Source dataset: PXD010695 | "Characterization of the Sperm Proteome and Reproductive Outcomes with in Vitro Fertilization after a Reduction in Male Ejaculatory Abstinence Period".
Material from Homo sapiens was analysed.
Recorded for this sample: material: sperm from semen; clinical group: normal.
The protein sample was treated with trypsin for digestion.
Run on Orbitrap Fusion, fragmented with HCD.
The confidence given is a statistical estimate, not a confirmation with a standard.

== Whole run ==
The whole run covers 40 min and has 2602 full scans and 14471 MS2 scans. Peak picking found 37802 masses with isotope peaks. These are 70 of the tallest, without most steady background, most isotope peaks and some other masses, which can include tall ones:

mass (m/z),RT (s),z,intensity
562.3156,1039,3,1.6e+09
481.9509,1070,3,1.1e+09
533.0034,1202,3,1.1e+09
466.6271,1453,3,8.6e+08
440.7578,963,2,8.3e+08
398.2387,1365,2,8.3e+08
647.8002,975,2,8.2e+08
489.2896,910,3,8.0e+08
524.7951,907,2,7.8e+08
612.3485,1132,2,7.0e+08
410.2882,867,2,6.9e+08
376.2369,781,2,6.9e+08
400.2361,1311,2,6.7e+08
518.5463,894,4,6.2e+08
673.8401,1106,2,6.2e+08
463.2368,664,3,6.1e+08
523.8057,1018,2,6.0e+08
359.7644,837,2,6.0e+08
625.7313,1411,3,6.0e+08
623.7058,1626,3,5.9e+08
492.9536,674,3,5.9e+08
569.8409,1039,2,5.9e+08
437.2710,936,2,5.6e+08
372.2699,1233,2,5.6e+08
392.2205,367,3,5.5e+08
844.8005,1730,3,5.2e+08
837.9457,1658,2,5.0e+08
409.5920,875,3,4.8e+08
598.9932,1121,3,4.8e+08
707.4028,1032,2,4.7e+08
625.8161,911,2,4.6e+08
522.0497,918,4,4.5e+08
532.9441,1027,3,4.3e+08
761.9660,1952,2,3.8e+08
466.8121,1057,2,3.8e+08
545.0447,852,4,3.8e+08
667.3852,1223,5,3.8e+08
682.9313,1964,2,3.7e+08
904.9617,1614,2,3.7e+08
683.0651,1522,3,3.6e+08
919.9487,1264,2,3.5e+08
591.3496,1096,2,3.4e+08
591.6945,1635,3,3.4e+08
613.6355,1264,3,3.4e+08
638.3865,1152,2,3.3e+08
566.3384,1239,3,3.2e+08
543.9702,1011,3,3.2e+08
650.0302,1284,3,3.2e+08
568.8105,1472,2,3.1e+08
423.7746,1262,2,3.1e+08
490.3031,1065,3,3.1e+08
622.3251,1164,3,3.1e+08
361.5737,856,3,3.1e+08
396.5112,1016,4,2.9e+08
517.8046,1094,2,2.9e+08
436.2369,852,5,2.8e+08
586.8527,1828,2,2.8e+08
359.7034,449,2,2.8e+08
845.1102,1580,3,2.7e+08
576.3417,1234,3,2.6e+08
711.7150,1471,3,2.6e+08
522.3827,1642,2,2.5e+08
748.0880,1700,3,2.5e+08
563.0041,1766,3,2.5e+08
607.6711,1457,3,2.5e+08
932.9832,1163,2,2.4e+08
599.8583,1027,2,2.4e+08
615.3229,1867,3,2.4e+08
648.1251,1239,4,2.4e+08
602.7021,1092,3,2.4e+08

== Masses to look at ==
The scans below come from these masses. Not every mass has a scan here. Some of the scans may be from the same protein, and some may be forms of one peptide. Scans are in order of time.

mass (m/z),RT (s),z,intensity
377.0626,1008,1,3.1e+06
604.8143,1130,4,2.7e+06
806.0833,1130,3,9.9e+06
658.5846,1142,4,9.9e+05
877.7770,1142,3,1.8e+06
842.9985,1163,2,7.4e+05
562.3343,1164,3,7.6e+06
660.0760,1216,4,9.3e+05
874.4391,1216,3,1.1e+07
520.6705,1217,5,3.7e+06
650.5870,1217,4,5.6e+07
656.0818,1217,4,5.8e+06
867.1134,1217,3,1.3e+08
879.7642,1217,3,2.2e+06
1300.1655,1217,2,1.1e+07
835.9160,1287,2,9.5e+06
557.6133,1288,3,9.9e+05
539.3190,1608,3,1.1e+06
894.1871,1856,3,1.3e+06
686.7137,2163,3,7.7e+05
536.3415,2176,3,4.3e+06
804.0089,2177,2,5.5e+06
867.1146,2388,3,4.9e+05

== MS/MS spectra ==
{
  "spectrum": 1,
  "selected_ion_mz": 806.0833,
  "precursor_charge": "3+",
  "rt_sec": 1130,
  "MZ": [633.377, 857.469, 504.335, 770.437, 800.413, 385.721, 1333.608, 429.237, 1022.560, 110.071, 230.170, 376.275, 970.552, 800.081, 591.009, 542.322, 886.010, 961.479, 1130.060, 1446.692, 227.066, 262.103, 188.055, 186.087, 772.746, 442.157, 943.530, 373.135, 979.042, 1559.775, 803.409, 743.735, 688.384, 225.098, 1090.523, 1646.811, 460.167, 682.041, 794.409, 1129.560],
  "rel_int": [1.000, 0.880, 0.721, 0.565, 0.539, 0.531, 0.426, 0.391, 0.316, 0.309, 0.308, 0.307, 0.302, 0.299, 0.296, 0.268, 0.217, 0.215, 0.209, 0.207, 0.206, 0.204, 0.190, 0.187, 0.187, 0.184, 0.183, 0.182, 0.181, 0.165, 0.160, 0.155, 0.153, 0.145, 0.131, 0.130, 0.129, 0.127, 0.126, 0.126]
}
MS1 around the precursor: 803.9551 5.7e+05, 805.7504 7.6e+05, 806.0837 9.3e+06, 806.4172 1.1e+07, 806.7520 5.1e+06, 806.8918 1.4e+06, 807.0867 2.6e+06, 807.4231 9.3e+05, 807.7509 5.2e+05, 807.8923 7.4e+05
Marked peaks:
376.275 → y1 +K(tmt)
504.335 → y2 +Q
633.377 → y3 +E
770.437 → y4 +H
385.721 → y4 2+
857.469 → y5 +S
429.237 → y5 2+
970.552 → y6 +L
542.322 → y7 2+ +L
1090.523 → b8
1333.608 → b10 +QD
1446.692 → b11 +L
1559.775 → b12 +L
1646.811 → b13 +S
800.081 → prec-H2O 3+
800.413 → prec-NH3 3+
186.087 → int(GQ)
225.098 → int(SH)
110.071 → imm(H)
230.170 → intact tag
Peptide candidates:
#1 (tmt)-SGQSADSK(succ)QDLLSHEQK(tmt) | 0.85
From: Semenogelin-2 (SEMG2, Q02383)

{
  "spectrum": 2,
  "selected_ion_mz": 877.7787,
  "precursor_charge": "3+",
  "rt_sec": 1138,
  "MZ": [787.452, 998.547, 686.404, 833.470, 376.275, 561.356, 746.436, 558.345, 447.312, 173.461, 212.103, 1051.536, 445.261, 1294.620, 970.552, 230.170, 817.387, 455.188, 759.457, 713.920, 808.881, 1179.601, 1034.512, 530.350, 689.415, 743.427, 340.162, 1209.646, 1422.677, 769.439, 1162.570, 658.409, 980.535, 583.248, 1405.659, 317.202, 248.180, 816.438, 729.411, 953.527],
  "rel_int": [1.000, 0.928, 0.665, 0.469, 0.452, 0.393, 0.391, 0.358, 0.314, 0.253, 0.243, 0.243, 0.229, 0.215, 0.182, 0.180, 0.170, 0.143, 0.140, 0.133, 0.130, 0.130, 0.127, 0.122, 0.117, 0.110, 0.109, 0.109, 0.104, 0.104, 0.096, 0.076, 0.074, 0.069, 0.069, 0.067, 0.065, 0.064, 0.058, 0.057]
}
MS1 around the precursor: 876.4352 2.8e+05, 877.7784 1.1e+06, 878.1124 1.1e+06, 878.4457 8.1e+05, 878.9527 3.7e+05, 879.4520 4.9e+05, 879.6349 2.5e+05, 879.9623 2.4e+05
Marked peaks:
376.275 → y1 +K(tmt)
447.312 → y2 +A
561.356 → y3 +N
689.415 → y4 +Q
746.436 → y5 +G
833.470 → y6 +S
1051.536 → y7 +W(diox)
1179.601 → y8 +Q
1294.620 → y9 +D
1422.677 → y10 +Q
817.387 → y12 2+ +PN
317.202 → b1 +(tmt)-S
445.261 → b2 +Q
558.345 → b3 +I
686.404 → b4 +Q
787.452 → b5 +T
998.547 → b7 +PN
1209.646 → b9 +PN
729.411 → y5-NH3
816.438 → y6-NH3
1034.512 → y7-NH3
1162.570 → y8-NH3
1405.659 → y10-NH3
808.881 → y12-NH3 2+
769.439 → b5-H2O
980.535 → b7-H2O
530.350 → a3
658.409 → a4
759.457 → a5
970.552 → a7
212.103 → int(PN)
340.162 → int(PNQ)
455.188 → int(PNQD)
583.248 → int(PNQDQ)
230.170 → intact tag
Peptide candidates:
#1 (tmt)-SQIQTPNPNQDQW(diox)SGQNAK(tmt) | 0.90
From: Semenogelin-2 (SEMG2, Q02383)

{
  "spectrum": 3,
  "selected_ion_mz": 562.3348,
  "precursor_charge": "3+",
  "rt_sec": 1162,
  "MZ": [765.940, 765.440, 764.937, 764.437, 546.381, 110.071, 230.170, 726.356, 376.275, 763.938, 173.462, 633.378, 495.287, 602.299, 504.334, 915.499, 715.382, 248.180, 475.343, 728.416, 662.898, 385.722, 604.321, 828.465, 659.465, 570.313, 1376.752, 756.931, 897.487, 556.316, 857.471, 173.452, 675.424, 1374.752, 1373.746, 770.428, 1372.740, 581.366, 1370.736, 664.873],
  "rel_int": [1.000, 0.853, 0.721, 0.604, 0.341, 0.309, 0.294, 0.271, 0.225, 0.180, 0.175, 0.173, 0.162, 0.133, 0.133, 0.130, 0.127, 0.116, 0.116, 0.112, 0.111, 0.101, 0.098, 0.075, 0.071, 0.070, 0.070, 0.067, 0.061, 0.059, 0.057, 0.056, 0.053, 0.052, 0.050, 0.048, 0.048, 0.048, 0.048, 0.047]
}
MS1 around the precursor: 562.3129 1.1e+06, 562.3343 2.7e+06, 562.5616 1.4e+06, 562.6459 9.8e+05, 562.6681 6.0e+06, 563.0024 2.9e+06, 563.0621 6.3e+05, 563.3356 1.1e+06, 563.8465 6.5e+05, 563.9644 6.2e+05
Marked peaks:
376.275 → y1 +K(tmt)
546.381 → y3 +GL
675.424 → y4 +E
581.366 → y6 2+ +K(tmt)E
662.898 → y7 2+ +Y
570.313 → b5 2+
230.170 → intact tag
Peptide candidates:
#1 (tmt)-MYK(tmt)EEGLK(tmt) | 0.90
From: Solute carrier family 25 member 3 (SLC25A3, Q00325)
Another precursor seems to contribute: (tmt)-EQDLLSHEQK(tmt) (3+, m/z 562.31): y2 504.334, b3 602.299, y3 633.378, b4 715.382, b5 828.465, y5 857.471, b6 915.499

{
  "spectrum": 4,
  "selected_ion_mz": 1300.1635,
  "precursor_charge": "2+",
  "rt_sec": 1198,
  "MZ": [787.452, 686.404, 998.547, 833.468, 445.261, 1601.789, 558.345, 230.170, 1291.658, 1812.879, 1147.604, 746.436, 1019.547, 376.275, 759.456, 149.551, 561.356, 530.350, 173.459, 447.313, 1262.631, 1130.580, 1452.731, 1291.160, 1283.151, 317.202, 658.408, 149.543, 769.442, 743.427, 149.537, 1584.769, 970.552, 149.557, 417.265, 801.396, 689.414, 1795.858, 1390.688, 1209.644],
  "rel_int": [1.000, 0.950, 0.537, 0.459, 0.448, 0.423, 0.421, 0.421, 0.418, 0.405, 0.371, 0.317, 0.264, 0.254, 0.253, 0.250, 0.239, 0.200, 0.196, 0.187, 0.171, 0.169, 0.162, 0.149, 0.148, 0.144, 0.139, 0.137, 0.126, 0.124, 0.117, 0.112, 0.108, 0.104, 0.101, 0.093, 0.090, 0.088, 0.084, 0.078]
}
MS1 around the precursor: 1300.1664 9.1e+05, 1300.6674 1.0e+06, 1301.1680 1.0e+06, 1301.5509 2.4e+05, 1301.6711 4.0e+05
Against scan 2, the neutral mass is about 32.00 Da lighter. Recurring here: scan 2's b7, b9, y1, y2, y3, y4, y5 and y6. Moved by the same mass, divided by the ion's charge: that scan's y7 to 1019.547, y8 to 1147.604, y9 to 1262.631, y10 to 1390.688, y12 2+ to 801.396.
Marked peaks:
376.275 → y1 +K(tmt)
447.313 → y2 +A
561.356 → y3 +N
689.414 → y4 +Q
746.436 → y5 +G
833.468 → y6 +S
1019.547 → y7 +W
1147.604 → y8 +Q
1262.631 → y9 +D
1390.688 → y10 +Q
1601.789 → y12 +PN
801.396 → y12 2+
1812.879 → y14 +PN
317.202 → b1 +(tmt)-S
445.261 → b2 +Q
558.345 → b3 +I
686.404 → b4 +Q
787.452 → b5 +T
998.547 → b7 +PN
1209.644 → b9 +PN
1452.731 → b11 +QD
1130.580 → y8-NH3
1584.769 → y12-NH3
1795.858 → y14-NH3
769.442 → b5-H2O
417.265 → a2
530.350 → a3
658.408 → a4
759.456 → a5
970.552 → a7
1291.160 → prec-H2O 2+
1291.658 → prec-NH3 2+
230.170 → intact tag
Peptide candidates:
#1 (tmt)-SQIQTPNPNQDQWSGQNAK(tmt) | 0.99
From: Semenogelin-2 (SEMG2, Q02383)

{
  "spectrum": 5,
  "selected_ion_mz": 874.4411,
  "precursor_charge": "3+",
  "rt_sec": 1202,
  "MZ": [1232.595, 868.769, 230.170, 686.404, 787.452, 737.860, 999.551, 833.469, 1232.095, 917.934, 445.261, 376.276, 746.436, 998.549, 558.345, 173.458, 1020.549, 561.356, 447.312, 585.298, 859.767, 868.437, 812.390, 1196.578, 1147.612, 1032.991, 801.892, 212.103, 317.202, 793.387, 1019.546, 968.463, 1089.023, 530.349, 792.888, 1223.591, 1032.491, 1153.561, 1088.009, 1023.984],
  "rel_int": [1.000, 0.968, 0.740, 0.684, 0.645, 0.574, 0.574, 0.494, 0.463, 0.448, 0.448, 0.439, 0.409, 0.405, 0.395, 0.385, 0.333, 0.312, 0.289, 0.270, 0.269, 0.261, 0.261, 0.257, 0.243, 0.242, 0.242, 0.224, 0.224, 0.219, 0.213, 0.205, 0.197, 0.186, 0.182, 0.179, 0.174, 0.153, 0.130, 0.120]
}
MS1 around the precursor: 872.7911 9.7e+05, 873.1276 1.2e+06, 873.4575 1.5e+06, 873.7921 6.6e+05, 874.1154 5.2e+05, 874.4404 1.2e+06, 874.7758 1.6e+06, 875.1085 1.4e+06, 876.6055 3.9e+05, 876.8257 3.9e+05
Against scan 4, the neutral mass is about 21.99 Da heavier. Shared peaks include that scan's b7, y1, y2, y3, y5, y6, y7 and y8. Shifted by that mass, divided by the ion's charge: scan 4's y12 2+ to 812.390.
Marked peaks:
376.276 → y1 +K(tmt)
447.312 → y2 +A
561.356 → y3 +N
746.436 → y5 +GQ
833.469 → y6 +S
1019.546 → y7 +W
1147.612 → y8 +Q
812.390 → y12 2+
917.934 → y14 2+ +PN
968.463 → y15 2+ +T
1032.491 → y16 2+ +Q
1089.023 → y17 2+ +I
317.202 → b1 +(tmt)-S
445.261 → b2 +Q
558.345 → b3 +I
686.404 → b4 +Q
787.452 → b5 +T
998.549 → b7 +PN
1023.984 → y16-NH3 2+
530.349 → a3
868.437 → prec-H2O 3+
868.769 → prec-NH3 3+
212.103 → int(PN)
230.170 → intact tag
1032.991 → y16 2+ M+1
Peptide candidates:
#1 (tmt)-SQIQTPNPNQDQWSGQNAK(tmt) with a sodium ion in place of a proton (+21.982 Da) (unlocalised) | 0.90
From: Semenogelin-2 (SEMG2, Q02383)

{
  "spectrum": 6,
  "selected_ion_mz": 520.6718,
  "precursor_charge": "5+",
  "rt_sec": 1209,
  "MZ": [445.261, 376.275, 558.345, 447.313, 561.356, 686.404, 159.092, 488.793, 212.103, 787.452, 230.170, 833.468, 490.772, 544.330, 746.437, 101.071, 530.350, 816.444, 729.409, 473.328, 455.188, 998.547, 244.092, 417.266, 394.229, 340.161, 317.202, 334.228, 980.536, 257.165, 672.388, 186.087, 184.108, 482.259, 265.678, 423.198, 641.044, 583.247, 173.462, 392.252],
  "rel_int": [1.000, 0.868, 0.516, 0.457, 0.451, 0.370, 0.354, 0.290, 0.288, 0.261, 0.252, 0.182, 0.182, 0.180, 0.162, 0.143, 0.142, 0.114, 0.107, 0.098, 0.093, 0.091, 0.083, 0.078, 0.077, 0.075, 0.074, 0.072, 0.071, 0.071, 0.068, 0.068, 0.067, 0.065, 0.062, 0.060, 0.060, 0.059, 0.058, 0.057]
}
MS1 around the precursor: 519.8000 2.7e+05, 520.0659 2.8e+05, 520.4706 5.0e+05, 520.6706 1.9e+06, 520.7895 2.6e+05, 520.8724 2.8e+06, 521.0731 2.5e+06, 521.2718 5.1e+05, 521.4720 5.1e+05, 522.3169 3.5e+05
Same neutral mass as scan 4, in a different charge state and at about the same time. Shared peaks include that scan's b4, b5, b7, y1, y2, y3, y5 and y6.
Marked peaks:
376.275 → y1 +K(tmt)
447.313 → y2 +A
561.356 → y3 +N
746.437 → y5 +GQ
833.468 → y6 +S
317.202 → b1 +(tmt)-S
445.261 → b2 +Q
558.345 → b3 +I
686.404 → b4 +Q
787.452 → b5 +T
998.547 → b7 +PN
544.330 → y3-NH3
672.388 → y4-NH3
729.409 → y5-NH3
816.444 → y6-NH3
980.536 → b7-H2O
417.266 → a2
530.350 → a3
184.108 → int(PN-CO)
186.087 → int(GQ)
212.103 → int(PN)
244.092 → int(QD)
340.161 → int(PNQ)
423.198 → int(PNPN)
455.188 → int(PNQD)
583.247 → int(PNQDQ)
101.071 → imm(Q)
159.092 → imm(W)
230.170 → intact tag
Peptide candidates:
#1 (tmt)-SQIQTPNPNQDQWSGQNAK(tmt) | 0.99
From: Semenogelin-2 (SEMG2, Q02383)

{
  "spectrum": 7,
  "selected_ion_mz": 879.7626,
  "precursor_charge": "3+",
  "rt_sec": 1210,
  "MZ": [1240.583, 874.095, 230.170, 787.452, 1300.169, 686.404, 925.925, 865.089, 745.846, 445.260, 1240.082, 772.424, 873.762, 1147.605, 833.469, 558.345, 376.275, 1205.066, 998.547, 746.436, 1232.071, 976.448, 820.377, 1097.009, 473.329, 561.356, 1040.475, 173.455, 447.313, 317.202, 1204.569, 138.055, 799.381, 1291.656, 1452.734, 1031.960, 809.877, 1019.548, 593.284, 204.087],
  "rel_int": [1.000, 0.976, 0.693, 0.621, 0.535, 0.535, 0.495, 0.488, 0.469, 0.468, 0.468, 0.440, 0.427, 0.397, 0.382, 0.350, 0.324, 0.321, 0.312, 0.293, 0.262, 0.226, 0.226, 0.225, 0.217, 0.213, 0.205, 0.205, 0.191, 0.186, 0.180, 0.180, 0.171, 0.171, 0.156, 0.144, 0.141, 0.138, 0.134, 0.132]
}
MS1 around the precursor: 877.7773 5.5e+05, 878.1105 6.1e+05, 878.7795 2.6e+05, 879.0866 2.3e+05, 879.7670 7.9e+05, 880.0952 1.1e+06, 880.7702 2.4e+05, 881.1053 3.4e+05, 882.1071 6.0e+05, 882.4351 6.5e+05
Compared with scan 6, the neutral mass is about 37.94 Da heavier. Recurring here: scan 6's b4, b5, b7, y1, y2, y3, y5 and y6.
Marked peaks:
376.275 → y1 +K(tmt)
447.313 → y2 +A
561.356 → y3 +N
746.436 → y5 +GQ
833.469 → y6 +S
1019.548 → y7 +W
1147.605 → y8 +Q
820.377 → y12 2+
925.925 → y14 2+ +PN
976.448 → y15 2+ +T
1040.475 → y16 2+ +Q
1097.009 → y17 2+ +I
317.202 → b1 +(tmt)-S
445.260 → b2 +Q
558.345 → b3 +I
686.404 → b4 +Q
787.452 → b5 +T
998.547 → b7 +PN
1031.960 → y16-NH3 2+
873.762 → prec-H2O 3+
874.095 → prec-NH3 3+
230.170 → intact tag
Peptide candidates:
#1 (tmt)-SQIQTPNPNQDQWSGQNAK(tmt) + a calcium ion in place of two protons (+37.947 Da) (site open) | 0.90
From: Semenogelin-2 (SEMG2, Q02383)

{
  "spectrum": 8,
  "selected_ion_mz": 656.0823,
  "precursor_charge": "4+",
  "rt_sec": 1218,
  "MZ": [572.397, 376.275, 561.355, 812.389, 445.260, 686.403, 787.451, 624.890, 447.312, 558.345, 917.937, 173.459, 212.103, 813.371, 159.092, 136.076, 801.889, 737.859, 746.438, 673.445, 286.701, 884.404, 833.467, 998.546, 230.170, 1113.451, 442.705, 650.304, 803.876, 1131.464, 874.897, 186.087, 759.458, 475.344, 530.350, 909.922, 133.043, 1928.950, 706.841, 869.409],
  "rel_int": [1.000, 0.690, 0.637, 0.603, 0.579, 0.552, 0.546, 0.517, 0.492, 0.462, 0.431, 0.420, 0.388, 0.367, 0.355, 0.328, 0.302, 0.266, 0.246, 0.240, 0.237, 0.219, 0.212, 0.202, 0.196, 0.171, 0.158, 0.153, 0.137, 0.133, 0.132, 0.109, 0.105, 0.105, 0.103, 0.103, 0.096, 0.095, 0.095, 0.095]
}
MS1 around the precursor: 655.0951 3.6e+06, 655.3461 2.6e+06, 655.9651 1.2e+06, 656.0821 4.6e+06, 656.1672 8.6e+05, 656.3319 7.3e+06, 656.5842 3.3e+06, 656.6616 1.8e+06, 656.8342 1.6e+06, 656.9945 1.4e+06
The same neutral mass as scan 5, at another charge and at about the same time. The peaks in common include scan 5's b7, y1, y2, y3, y5, y6, y12 2+ and y14 2+.
Marked peaks:
376.275 → y1 +K(tmt)
447.312 → y2 +A
561.355 → y3 +N
746.438 → y5 +GQ
833.467 → y6 +S
706.841 → y10 2+
812.389 → y12 2+ +PN
869.409 → y13 2+ +N
917.937 → y14 2+ +P
445.260 → b2 +(tmt)-SQ
558.345 → b3 +I
686.403 → b4 +Q
787.451 → b5 +T
998.546 → b7 +PN
803.876 → y12-NH3 2+
530.350 → a3
759.458 → a5
186.087 → int(GQ)
212.103 → int(PN)
159.092 → imm(W)
230.170 → intact tag
Peptide candidates:
#1 (tmt)-SQIQTPNPNQDQWSGQNAK(tmt) + a sodium ion in place of a proton (+21.982 Da) (site open) | 0.90
From: Semenogelin-2 (SEMG2, Q02383)

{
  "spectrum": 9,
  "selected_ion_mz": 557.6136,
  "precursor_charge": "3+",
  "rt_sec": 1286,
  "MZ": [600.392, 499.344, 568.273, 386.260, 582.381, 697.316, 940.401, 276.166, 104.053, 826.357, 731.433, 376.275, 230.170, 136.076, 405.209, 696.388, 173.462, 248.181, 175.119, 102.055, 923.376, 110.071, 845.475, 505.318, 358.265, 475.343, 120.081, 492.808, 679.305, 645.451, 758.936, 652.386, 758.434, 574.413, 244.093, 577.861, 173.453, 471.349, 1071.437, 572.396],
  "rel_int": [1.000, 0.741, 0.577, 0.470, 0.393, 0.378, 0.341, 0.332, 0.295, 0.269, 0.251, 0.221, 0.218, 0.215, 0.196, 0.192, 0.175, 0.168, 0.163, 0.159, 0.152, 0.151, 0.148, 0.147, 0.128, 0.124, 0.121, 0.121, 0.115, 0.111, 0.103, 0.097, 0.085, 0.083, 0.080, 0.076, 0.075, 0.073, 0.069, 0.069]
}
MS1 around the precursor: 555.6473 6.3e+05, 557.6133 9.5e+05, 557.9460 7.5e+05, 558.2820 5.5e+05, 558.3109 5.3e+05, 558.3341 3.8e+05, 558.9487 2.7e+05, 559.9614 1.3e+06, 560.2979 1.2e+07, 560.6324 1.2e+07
Marked peaks:
175.119 → y1 +R
276.166 → y2 +T
405.209 → y3 +E
568.273 → y4 +Y
697.316 → y5 +E
826.357 → y6 +E
940.401 → y7 +N
1071.437 → y8 +M
386.260 → b2 +(tmt)-GV
499.344 → b3 +I
600.392 → b4 +T
731.433 → b5 +M
845.475 → b6 +N
679.305 → y5-H2O
923.376 → y7-NH3
582.381 → b4-H2O
358.265 → a2
471.349 → a3
572.396 → a4
244.093 → int(NE)
102.055 → imm(E)
104.053 → imm(M)
136.076 → imm(Y)
230.170 → intact tag
Peptide candidates:
#1 (tmt)-GVITMNEEYETR | 0.99
From: Phosphatidylglycerophosphatase and protein-tyrosine phosphatase 1 (PTPMT1, Q8WUK0)

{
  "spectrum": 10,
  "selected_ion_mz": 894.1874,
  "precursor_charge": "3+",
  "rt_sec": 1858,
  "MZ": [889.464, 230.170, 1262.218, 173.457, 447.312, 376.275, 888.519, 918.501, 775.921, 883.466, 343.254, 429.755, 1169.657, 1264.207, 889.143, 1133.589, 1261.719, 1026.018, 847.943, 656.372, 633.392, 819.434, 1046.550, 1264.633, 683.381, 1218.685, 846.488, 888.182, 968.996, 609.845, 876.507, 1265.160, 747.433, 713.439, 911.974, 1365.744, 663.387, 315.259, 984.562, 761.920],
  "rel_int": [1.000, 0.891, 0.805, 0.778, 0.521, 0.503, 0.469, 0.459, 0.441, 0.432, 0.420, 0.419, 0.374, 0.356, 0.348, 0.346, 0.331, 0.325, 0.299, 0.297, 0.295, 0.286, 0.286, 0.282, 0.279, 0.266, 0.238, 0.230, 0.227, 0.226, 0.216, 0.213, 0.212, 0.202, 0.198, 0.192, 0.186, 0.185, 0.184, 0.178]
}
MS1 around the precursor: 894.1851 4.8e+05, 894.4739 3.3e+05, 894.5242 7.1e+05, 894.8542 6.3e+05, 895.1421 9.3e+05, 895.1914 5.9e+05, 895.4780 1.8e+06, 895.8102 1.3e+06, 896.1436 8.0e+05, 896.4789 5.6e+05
Marked peaks:
376.275 → y1 +K(tmt)
663.387 → y4 +ETG
846.488 → y11 2+
984.562 → y13 2+ +YI
1169.657 → y16 2+ +LQE
343.254 → b1 +(tmt)-I
713.439 → b4 +LQE
876.507 → b5 +Y
1218.685 → b8 +ITQ
315.259 → a1
888.182 → prec-H2O 3+
888.519 → prec-NH3 3+
230.170 → intact tag
Peptide candidates:
#1 (tmt)-ILQEYITQQSNK(tmt)LETGK(tmt) | 0.90
From: AP-1 complex subunit mu-2 (AP1M2, Q9Y6Q5)

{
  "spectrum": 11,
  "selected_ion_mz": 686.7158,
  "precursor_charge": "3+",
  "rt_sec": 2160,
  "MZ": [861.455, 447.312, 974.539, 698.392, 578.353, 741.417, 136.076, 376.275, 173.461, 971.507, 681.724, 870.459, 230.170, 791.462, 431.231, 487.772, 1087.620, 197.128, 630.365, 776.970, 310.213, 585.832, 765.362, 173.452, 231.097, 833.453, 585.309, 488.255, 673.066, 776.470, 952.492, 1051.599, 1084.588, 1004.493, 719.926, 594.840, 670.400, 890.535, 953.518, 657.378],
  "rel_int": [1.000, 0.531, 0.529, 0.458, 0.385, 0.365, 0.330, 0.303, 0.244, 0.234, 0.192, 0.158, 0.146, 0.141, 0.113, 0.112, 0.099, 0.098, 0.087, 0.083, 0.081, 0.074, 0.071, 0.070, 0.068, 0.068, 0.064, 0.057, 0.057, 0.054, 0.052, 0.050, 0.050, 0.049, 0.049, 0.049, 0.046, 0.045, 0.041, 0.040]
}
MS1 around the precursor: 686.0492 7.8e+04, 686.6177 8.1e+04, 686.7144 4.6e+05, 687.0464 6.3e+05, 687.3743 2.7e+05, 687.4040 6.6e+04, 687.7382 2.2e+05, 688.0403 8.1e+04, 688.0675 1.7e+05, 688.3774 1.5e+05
Marked peaks:
376.275 → y1 +K(tmt)
447.312 → y2 +A
578.353 → y3 +M
741.417 → y4 +Y
870.459 → y5 +E
971.507 → y6 +T
1084.588 → y7 +I
488.255 → b2 +(tmt)-EE
585.309 → b3 +P
698.392 → b4 +I
861.455 → b5 +Y
974.539 → b6 +I
1087.620 → b7 +I
670.400 → a4
231.097 → int(TE)
136.076 → imm(Y)
230.170 → intact tag
Peptide candidates:
#1 (tmt)-EEPIYIITEYMAK(tmt) | 0.90
From: Tyrosine-protein kinase Lyn (LYN, P07948)

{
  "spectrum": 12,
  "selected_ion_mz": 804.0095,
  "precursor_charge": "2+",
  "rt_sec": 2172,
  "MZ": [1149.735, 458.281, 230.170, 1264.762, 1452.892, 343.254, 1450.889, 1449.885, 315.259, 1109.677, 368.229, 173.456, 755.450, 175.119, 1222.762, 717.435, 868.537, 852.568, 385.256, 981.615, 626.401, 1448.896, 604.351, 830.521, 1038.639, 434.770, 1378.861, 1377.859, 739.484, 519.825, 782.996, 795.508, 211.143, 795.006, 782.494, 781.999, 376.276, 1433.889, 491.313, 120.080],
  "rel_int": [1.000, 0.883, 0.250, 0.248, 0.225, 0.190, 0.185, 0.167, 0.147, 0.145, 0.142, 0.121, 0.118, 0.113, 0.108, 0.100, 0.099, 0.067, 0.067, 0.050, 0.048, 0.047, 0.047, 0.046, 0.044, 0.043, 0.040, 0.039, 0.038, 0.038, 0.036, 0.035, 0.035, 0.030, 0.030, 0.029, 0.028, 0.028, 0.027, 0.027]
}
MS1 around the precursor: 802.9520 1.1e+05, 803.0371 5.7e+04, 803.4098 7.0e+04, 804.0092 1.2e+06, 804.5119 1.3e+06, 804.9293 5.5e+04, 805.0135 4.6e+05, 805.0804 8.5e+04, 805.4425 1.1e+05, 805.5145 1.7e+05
Marked peaks:
175.119 → y1 +R
385.256 → y3 +PL
626.401 → y6 +GAL
739.484 → y7 +L
852.568 → y8 +L
1149.735 → y11 +PTV
1264.762 → y12 +D
343.254 → b1 +(tmt)-I
458.281 → b2 +D
755.450 → b5 +PTV
868.537 → b6 +L
981.615 → b7 +L
1038.639 → b8 +G
1109.677 → b9 +A
1222.762 → b10 +L
368.229 → y3-NH3
315.259 → a1
795.006 → prec-H2O 2+
211.143 → int(LP)
230.170 → intact tag
795.508 → prec-H2O 2+ M+1
Peptide candidates:
#1 (tmt)-IDPTVLLGALPLR | 0.99
From: Phosphatidylglycerophosphatase and protein-tyrosine phosphatase 1 (PTPMT1, Q8WUK0)

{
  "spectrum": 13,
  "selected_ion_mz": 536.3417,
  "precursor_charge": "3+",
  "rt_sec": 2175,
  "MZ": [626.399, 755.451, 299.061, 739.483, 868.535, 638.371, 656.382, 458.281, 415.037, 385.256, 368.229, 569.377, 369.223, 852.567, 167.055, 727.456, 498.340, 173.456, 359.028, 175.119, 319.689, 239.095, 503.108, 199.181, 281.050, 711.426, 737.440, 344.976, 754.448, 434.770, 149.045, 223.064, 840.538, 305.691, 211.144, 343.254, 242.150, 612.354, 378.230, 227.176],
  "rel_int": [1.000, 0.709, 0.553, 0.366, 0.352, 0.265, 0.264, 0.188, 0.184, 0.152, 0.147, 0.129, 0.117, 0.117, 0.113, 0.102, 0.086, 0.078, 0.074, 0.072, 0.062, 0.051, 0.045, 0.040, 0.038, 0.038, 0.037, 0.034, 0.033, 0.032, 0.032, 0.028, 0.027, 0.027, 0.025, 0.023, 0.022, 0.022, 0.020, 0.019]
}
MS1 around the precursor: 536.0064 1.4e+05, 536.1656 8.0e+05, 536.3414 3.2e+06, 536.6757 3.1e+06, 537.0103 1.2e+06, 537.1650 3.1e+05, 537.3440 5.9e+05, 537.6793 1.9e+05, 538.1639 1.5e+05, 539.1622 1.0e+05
The same neutral mass as scan 12, in a different charge state and at about the same time. Shared peaks include that scan's b2, b5, b6, y1, y3, y6, y7 and y8.
Marked peaks:
175.119 → y1 +R
385.256 → y3 +PL
498.340 → y4 +L
569.377 → y5 +A
626.399 → y6 +G
739.483 → y7 +L
852.567 → y8 +L
343.254 → b1 +(tmt)-I
458.281 → b2 +D
656.382 → b4 +PT
755.451 → b5 +V
868.535 → b6 +L
368.229 → y3-NH3
638.371 → b4-H2O
737.440 → b5-H2O
727.456 → a5
840.538 → a6
199.181 → int(LL-CO)
211.144 → int(LP)
227.176 → int(LL)
242.150 → int(LGA)
Peptide candidates:
#1 (tmt)-IDPTVLLGALPLR | 0.99
From: Phosphatidylglycerophosphatase and protein-tyrosine phosphatase 1 (PTPMT1, Q8WUK0)

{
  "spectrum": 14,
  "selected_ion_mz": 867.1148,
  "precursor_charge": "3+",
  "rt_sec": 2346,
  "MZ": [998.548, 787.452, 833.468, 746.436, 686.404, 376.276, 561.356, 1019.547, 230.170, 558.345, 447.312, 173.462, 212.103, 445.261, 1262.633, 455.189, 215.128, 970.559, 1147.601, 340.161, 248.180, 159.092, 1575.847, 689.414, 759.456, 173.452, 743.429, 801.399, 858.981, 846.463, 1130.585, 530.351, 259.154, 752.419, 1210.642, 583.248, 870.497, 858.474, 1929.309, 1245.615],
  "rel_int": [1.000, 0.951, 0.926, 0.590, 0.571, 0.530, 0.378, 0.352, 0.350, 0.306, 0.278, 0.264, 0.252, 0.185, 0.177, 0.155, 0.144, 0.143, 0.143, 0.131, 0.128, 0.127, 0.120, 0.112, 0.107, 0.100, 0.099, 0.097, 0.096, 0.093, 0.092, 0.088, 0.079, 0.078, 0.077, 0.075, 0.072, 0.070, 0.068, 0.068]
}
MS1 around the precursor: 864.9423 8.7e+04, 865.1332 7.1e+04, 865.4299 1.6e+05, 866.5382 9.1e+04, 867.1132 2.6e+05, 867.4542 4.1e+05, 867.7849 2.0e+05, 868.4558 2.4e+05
Same neutral mass as scan 6, in a different charge state, but 19 min later. Recurring here: scan 6's b4, b5, b7, y1, y2, y3, y5 and y6.
Marked peaks:
376.276 → y1 +K(tmt)
447.312 → y2 +A
561.356 → y3 +N
689.414 → y4 +Q
746.436 → y5 +G
833.468 → y6 +S
1019.547 → y7 +W
1147.601 → y8 +Q
1262.633 → y9 +D
801.399 → y12 2+ +PNQ
445.261 → b2 +(tmt)-SQ
558.345 → b3 +I
686.404 → b4 +Q
787.452 → b5 +T
998.548 → b7 +PN
1130.585 → y8-NH3
1245.615 → y9-NH3
530.351 → a3
759.456 → a5
970.559 → a7
212.103 → int(PN)
340.161 → int(PNQ)
455.189 → int(PNQD)
583.248 → int(PNQDQ)
159.092 → imm(W)
230.170 → intact tag
Peptide candidates:
#1 (tmt)-SQIQTPNPNQDQWSGQNAK(tmt) | 0.99
From: Semenogelin-2 (SEMG2, Q02383)

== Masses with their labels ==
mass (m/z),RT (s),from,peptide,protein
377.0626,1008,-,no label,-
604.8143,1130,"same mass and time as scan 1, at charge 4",(tmt)-SGQSADSK(succ)QDLLSHEQK(tmt),SEMG2
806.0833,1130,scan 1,(tmt)-SGQSADSK(succ)QDLLSHEQK(tmt),SEMG2
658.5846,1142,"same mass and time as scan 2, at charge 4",(tmt)-SQIQTPNPNQDQW(diox)SGQNAK(tmt),SEMG2
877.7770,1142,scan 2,(tmt)-SQIQTPNPNQDQW(diox)SGQNAK(tmt),SEMG2
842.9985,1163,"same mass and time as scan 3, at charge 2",(tmt)-MYK(tmt)EEGLK(tmt),SLC25A3
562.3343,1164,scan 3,(tmt)-MYK(tmt)EEGLK(tmt),SLC25A3
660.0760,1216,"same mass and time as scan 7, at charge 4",(tmt)-SQIQTPNPNQDQWSGQNAK(tmt) with a calcium ion in place of two protons (+37.947 Da) (unlocalised),SEMG2
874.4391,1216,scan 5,"(tmt)-SQIQTPNPNQDQWSGQNAK(tmt), carrying a sodium ion in place of a proton (+21.982 Da) at an undetermined site",SEMG2
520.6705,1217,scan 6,(tmt)-SQIQTPNPNQDQWSGQNAK(tmt),SEMG2
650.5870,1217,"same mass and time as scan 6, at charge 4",(tmt)-SQIQTPNPNQDQWSGQNAK(tmt),SEMG2
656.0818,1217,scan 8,"(tmt)-SQIQTPNPNQDQWSGQNAK(tmt) and a sodium ion in place of a proton (+21.982 Da), position not fixed by the fragments",SEMG2
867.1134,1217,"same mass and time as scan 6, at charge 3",(tmt)-SQIQTPNPNQDQWSGQNAK(tmt),SEMG2
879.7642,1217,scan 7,"(tmt)-SQIQTPNPNQDQWSGQNAK(tmt) plus a calcium ion in place of two protons (+37.947 Da), site not determined",SEMG2
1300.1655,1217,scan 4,(tmt)-SQIQTPNPNQDQWSGQNAK(tmt),SEMG2
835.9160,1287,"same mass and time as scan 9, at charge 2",(tmt)-GVITMNEEYETR,PTPMT1
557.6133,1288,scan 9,(tmt)-GVITMNEEYETR,PTPMT1
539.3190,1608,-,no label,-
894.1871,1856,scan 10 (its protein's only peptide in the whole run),(tmt)-ILQEYITQQSNK(tmt)LETGK(tmt),AP1M2 (rests on one peptide)
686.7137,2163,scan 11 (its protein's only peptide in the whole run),(tmt)-EEPIYIITEYMAK(tmt),LYN (rests on one peptide)
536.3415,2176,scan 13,(tmt)-IDPTVLLGALPLR,PTPMT1
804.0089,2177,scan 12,(tmt)-IDPTVLLGALPLR,PTPMT1
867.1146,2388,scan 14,(tmt)-SQIQTPNPNQDQWSGQNAK(tmt),SEMG2

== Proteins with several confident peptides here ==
- Scans 1, 2, 4, 5, 6, 7, 8 and 14: 2 peptides of Semenogelin-2 (SEMG2, Q02383). These scans cover residues 506-524 and 527-543 of its 582 residues.
- Scans 9, 12 and 13: 2 peptides of Phosphatidylglycerophosphatase and protein-tyrosine phosphatase 1 (PTPMT1, Q8WUK0). These scans cover residues 41-53 and 67-78 of its 201 residues.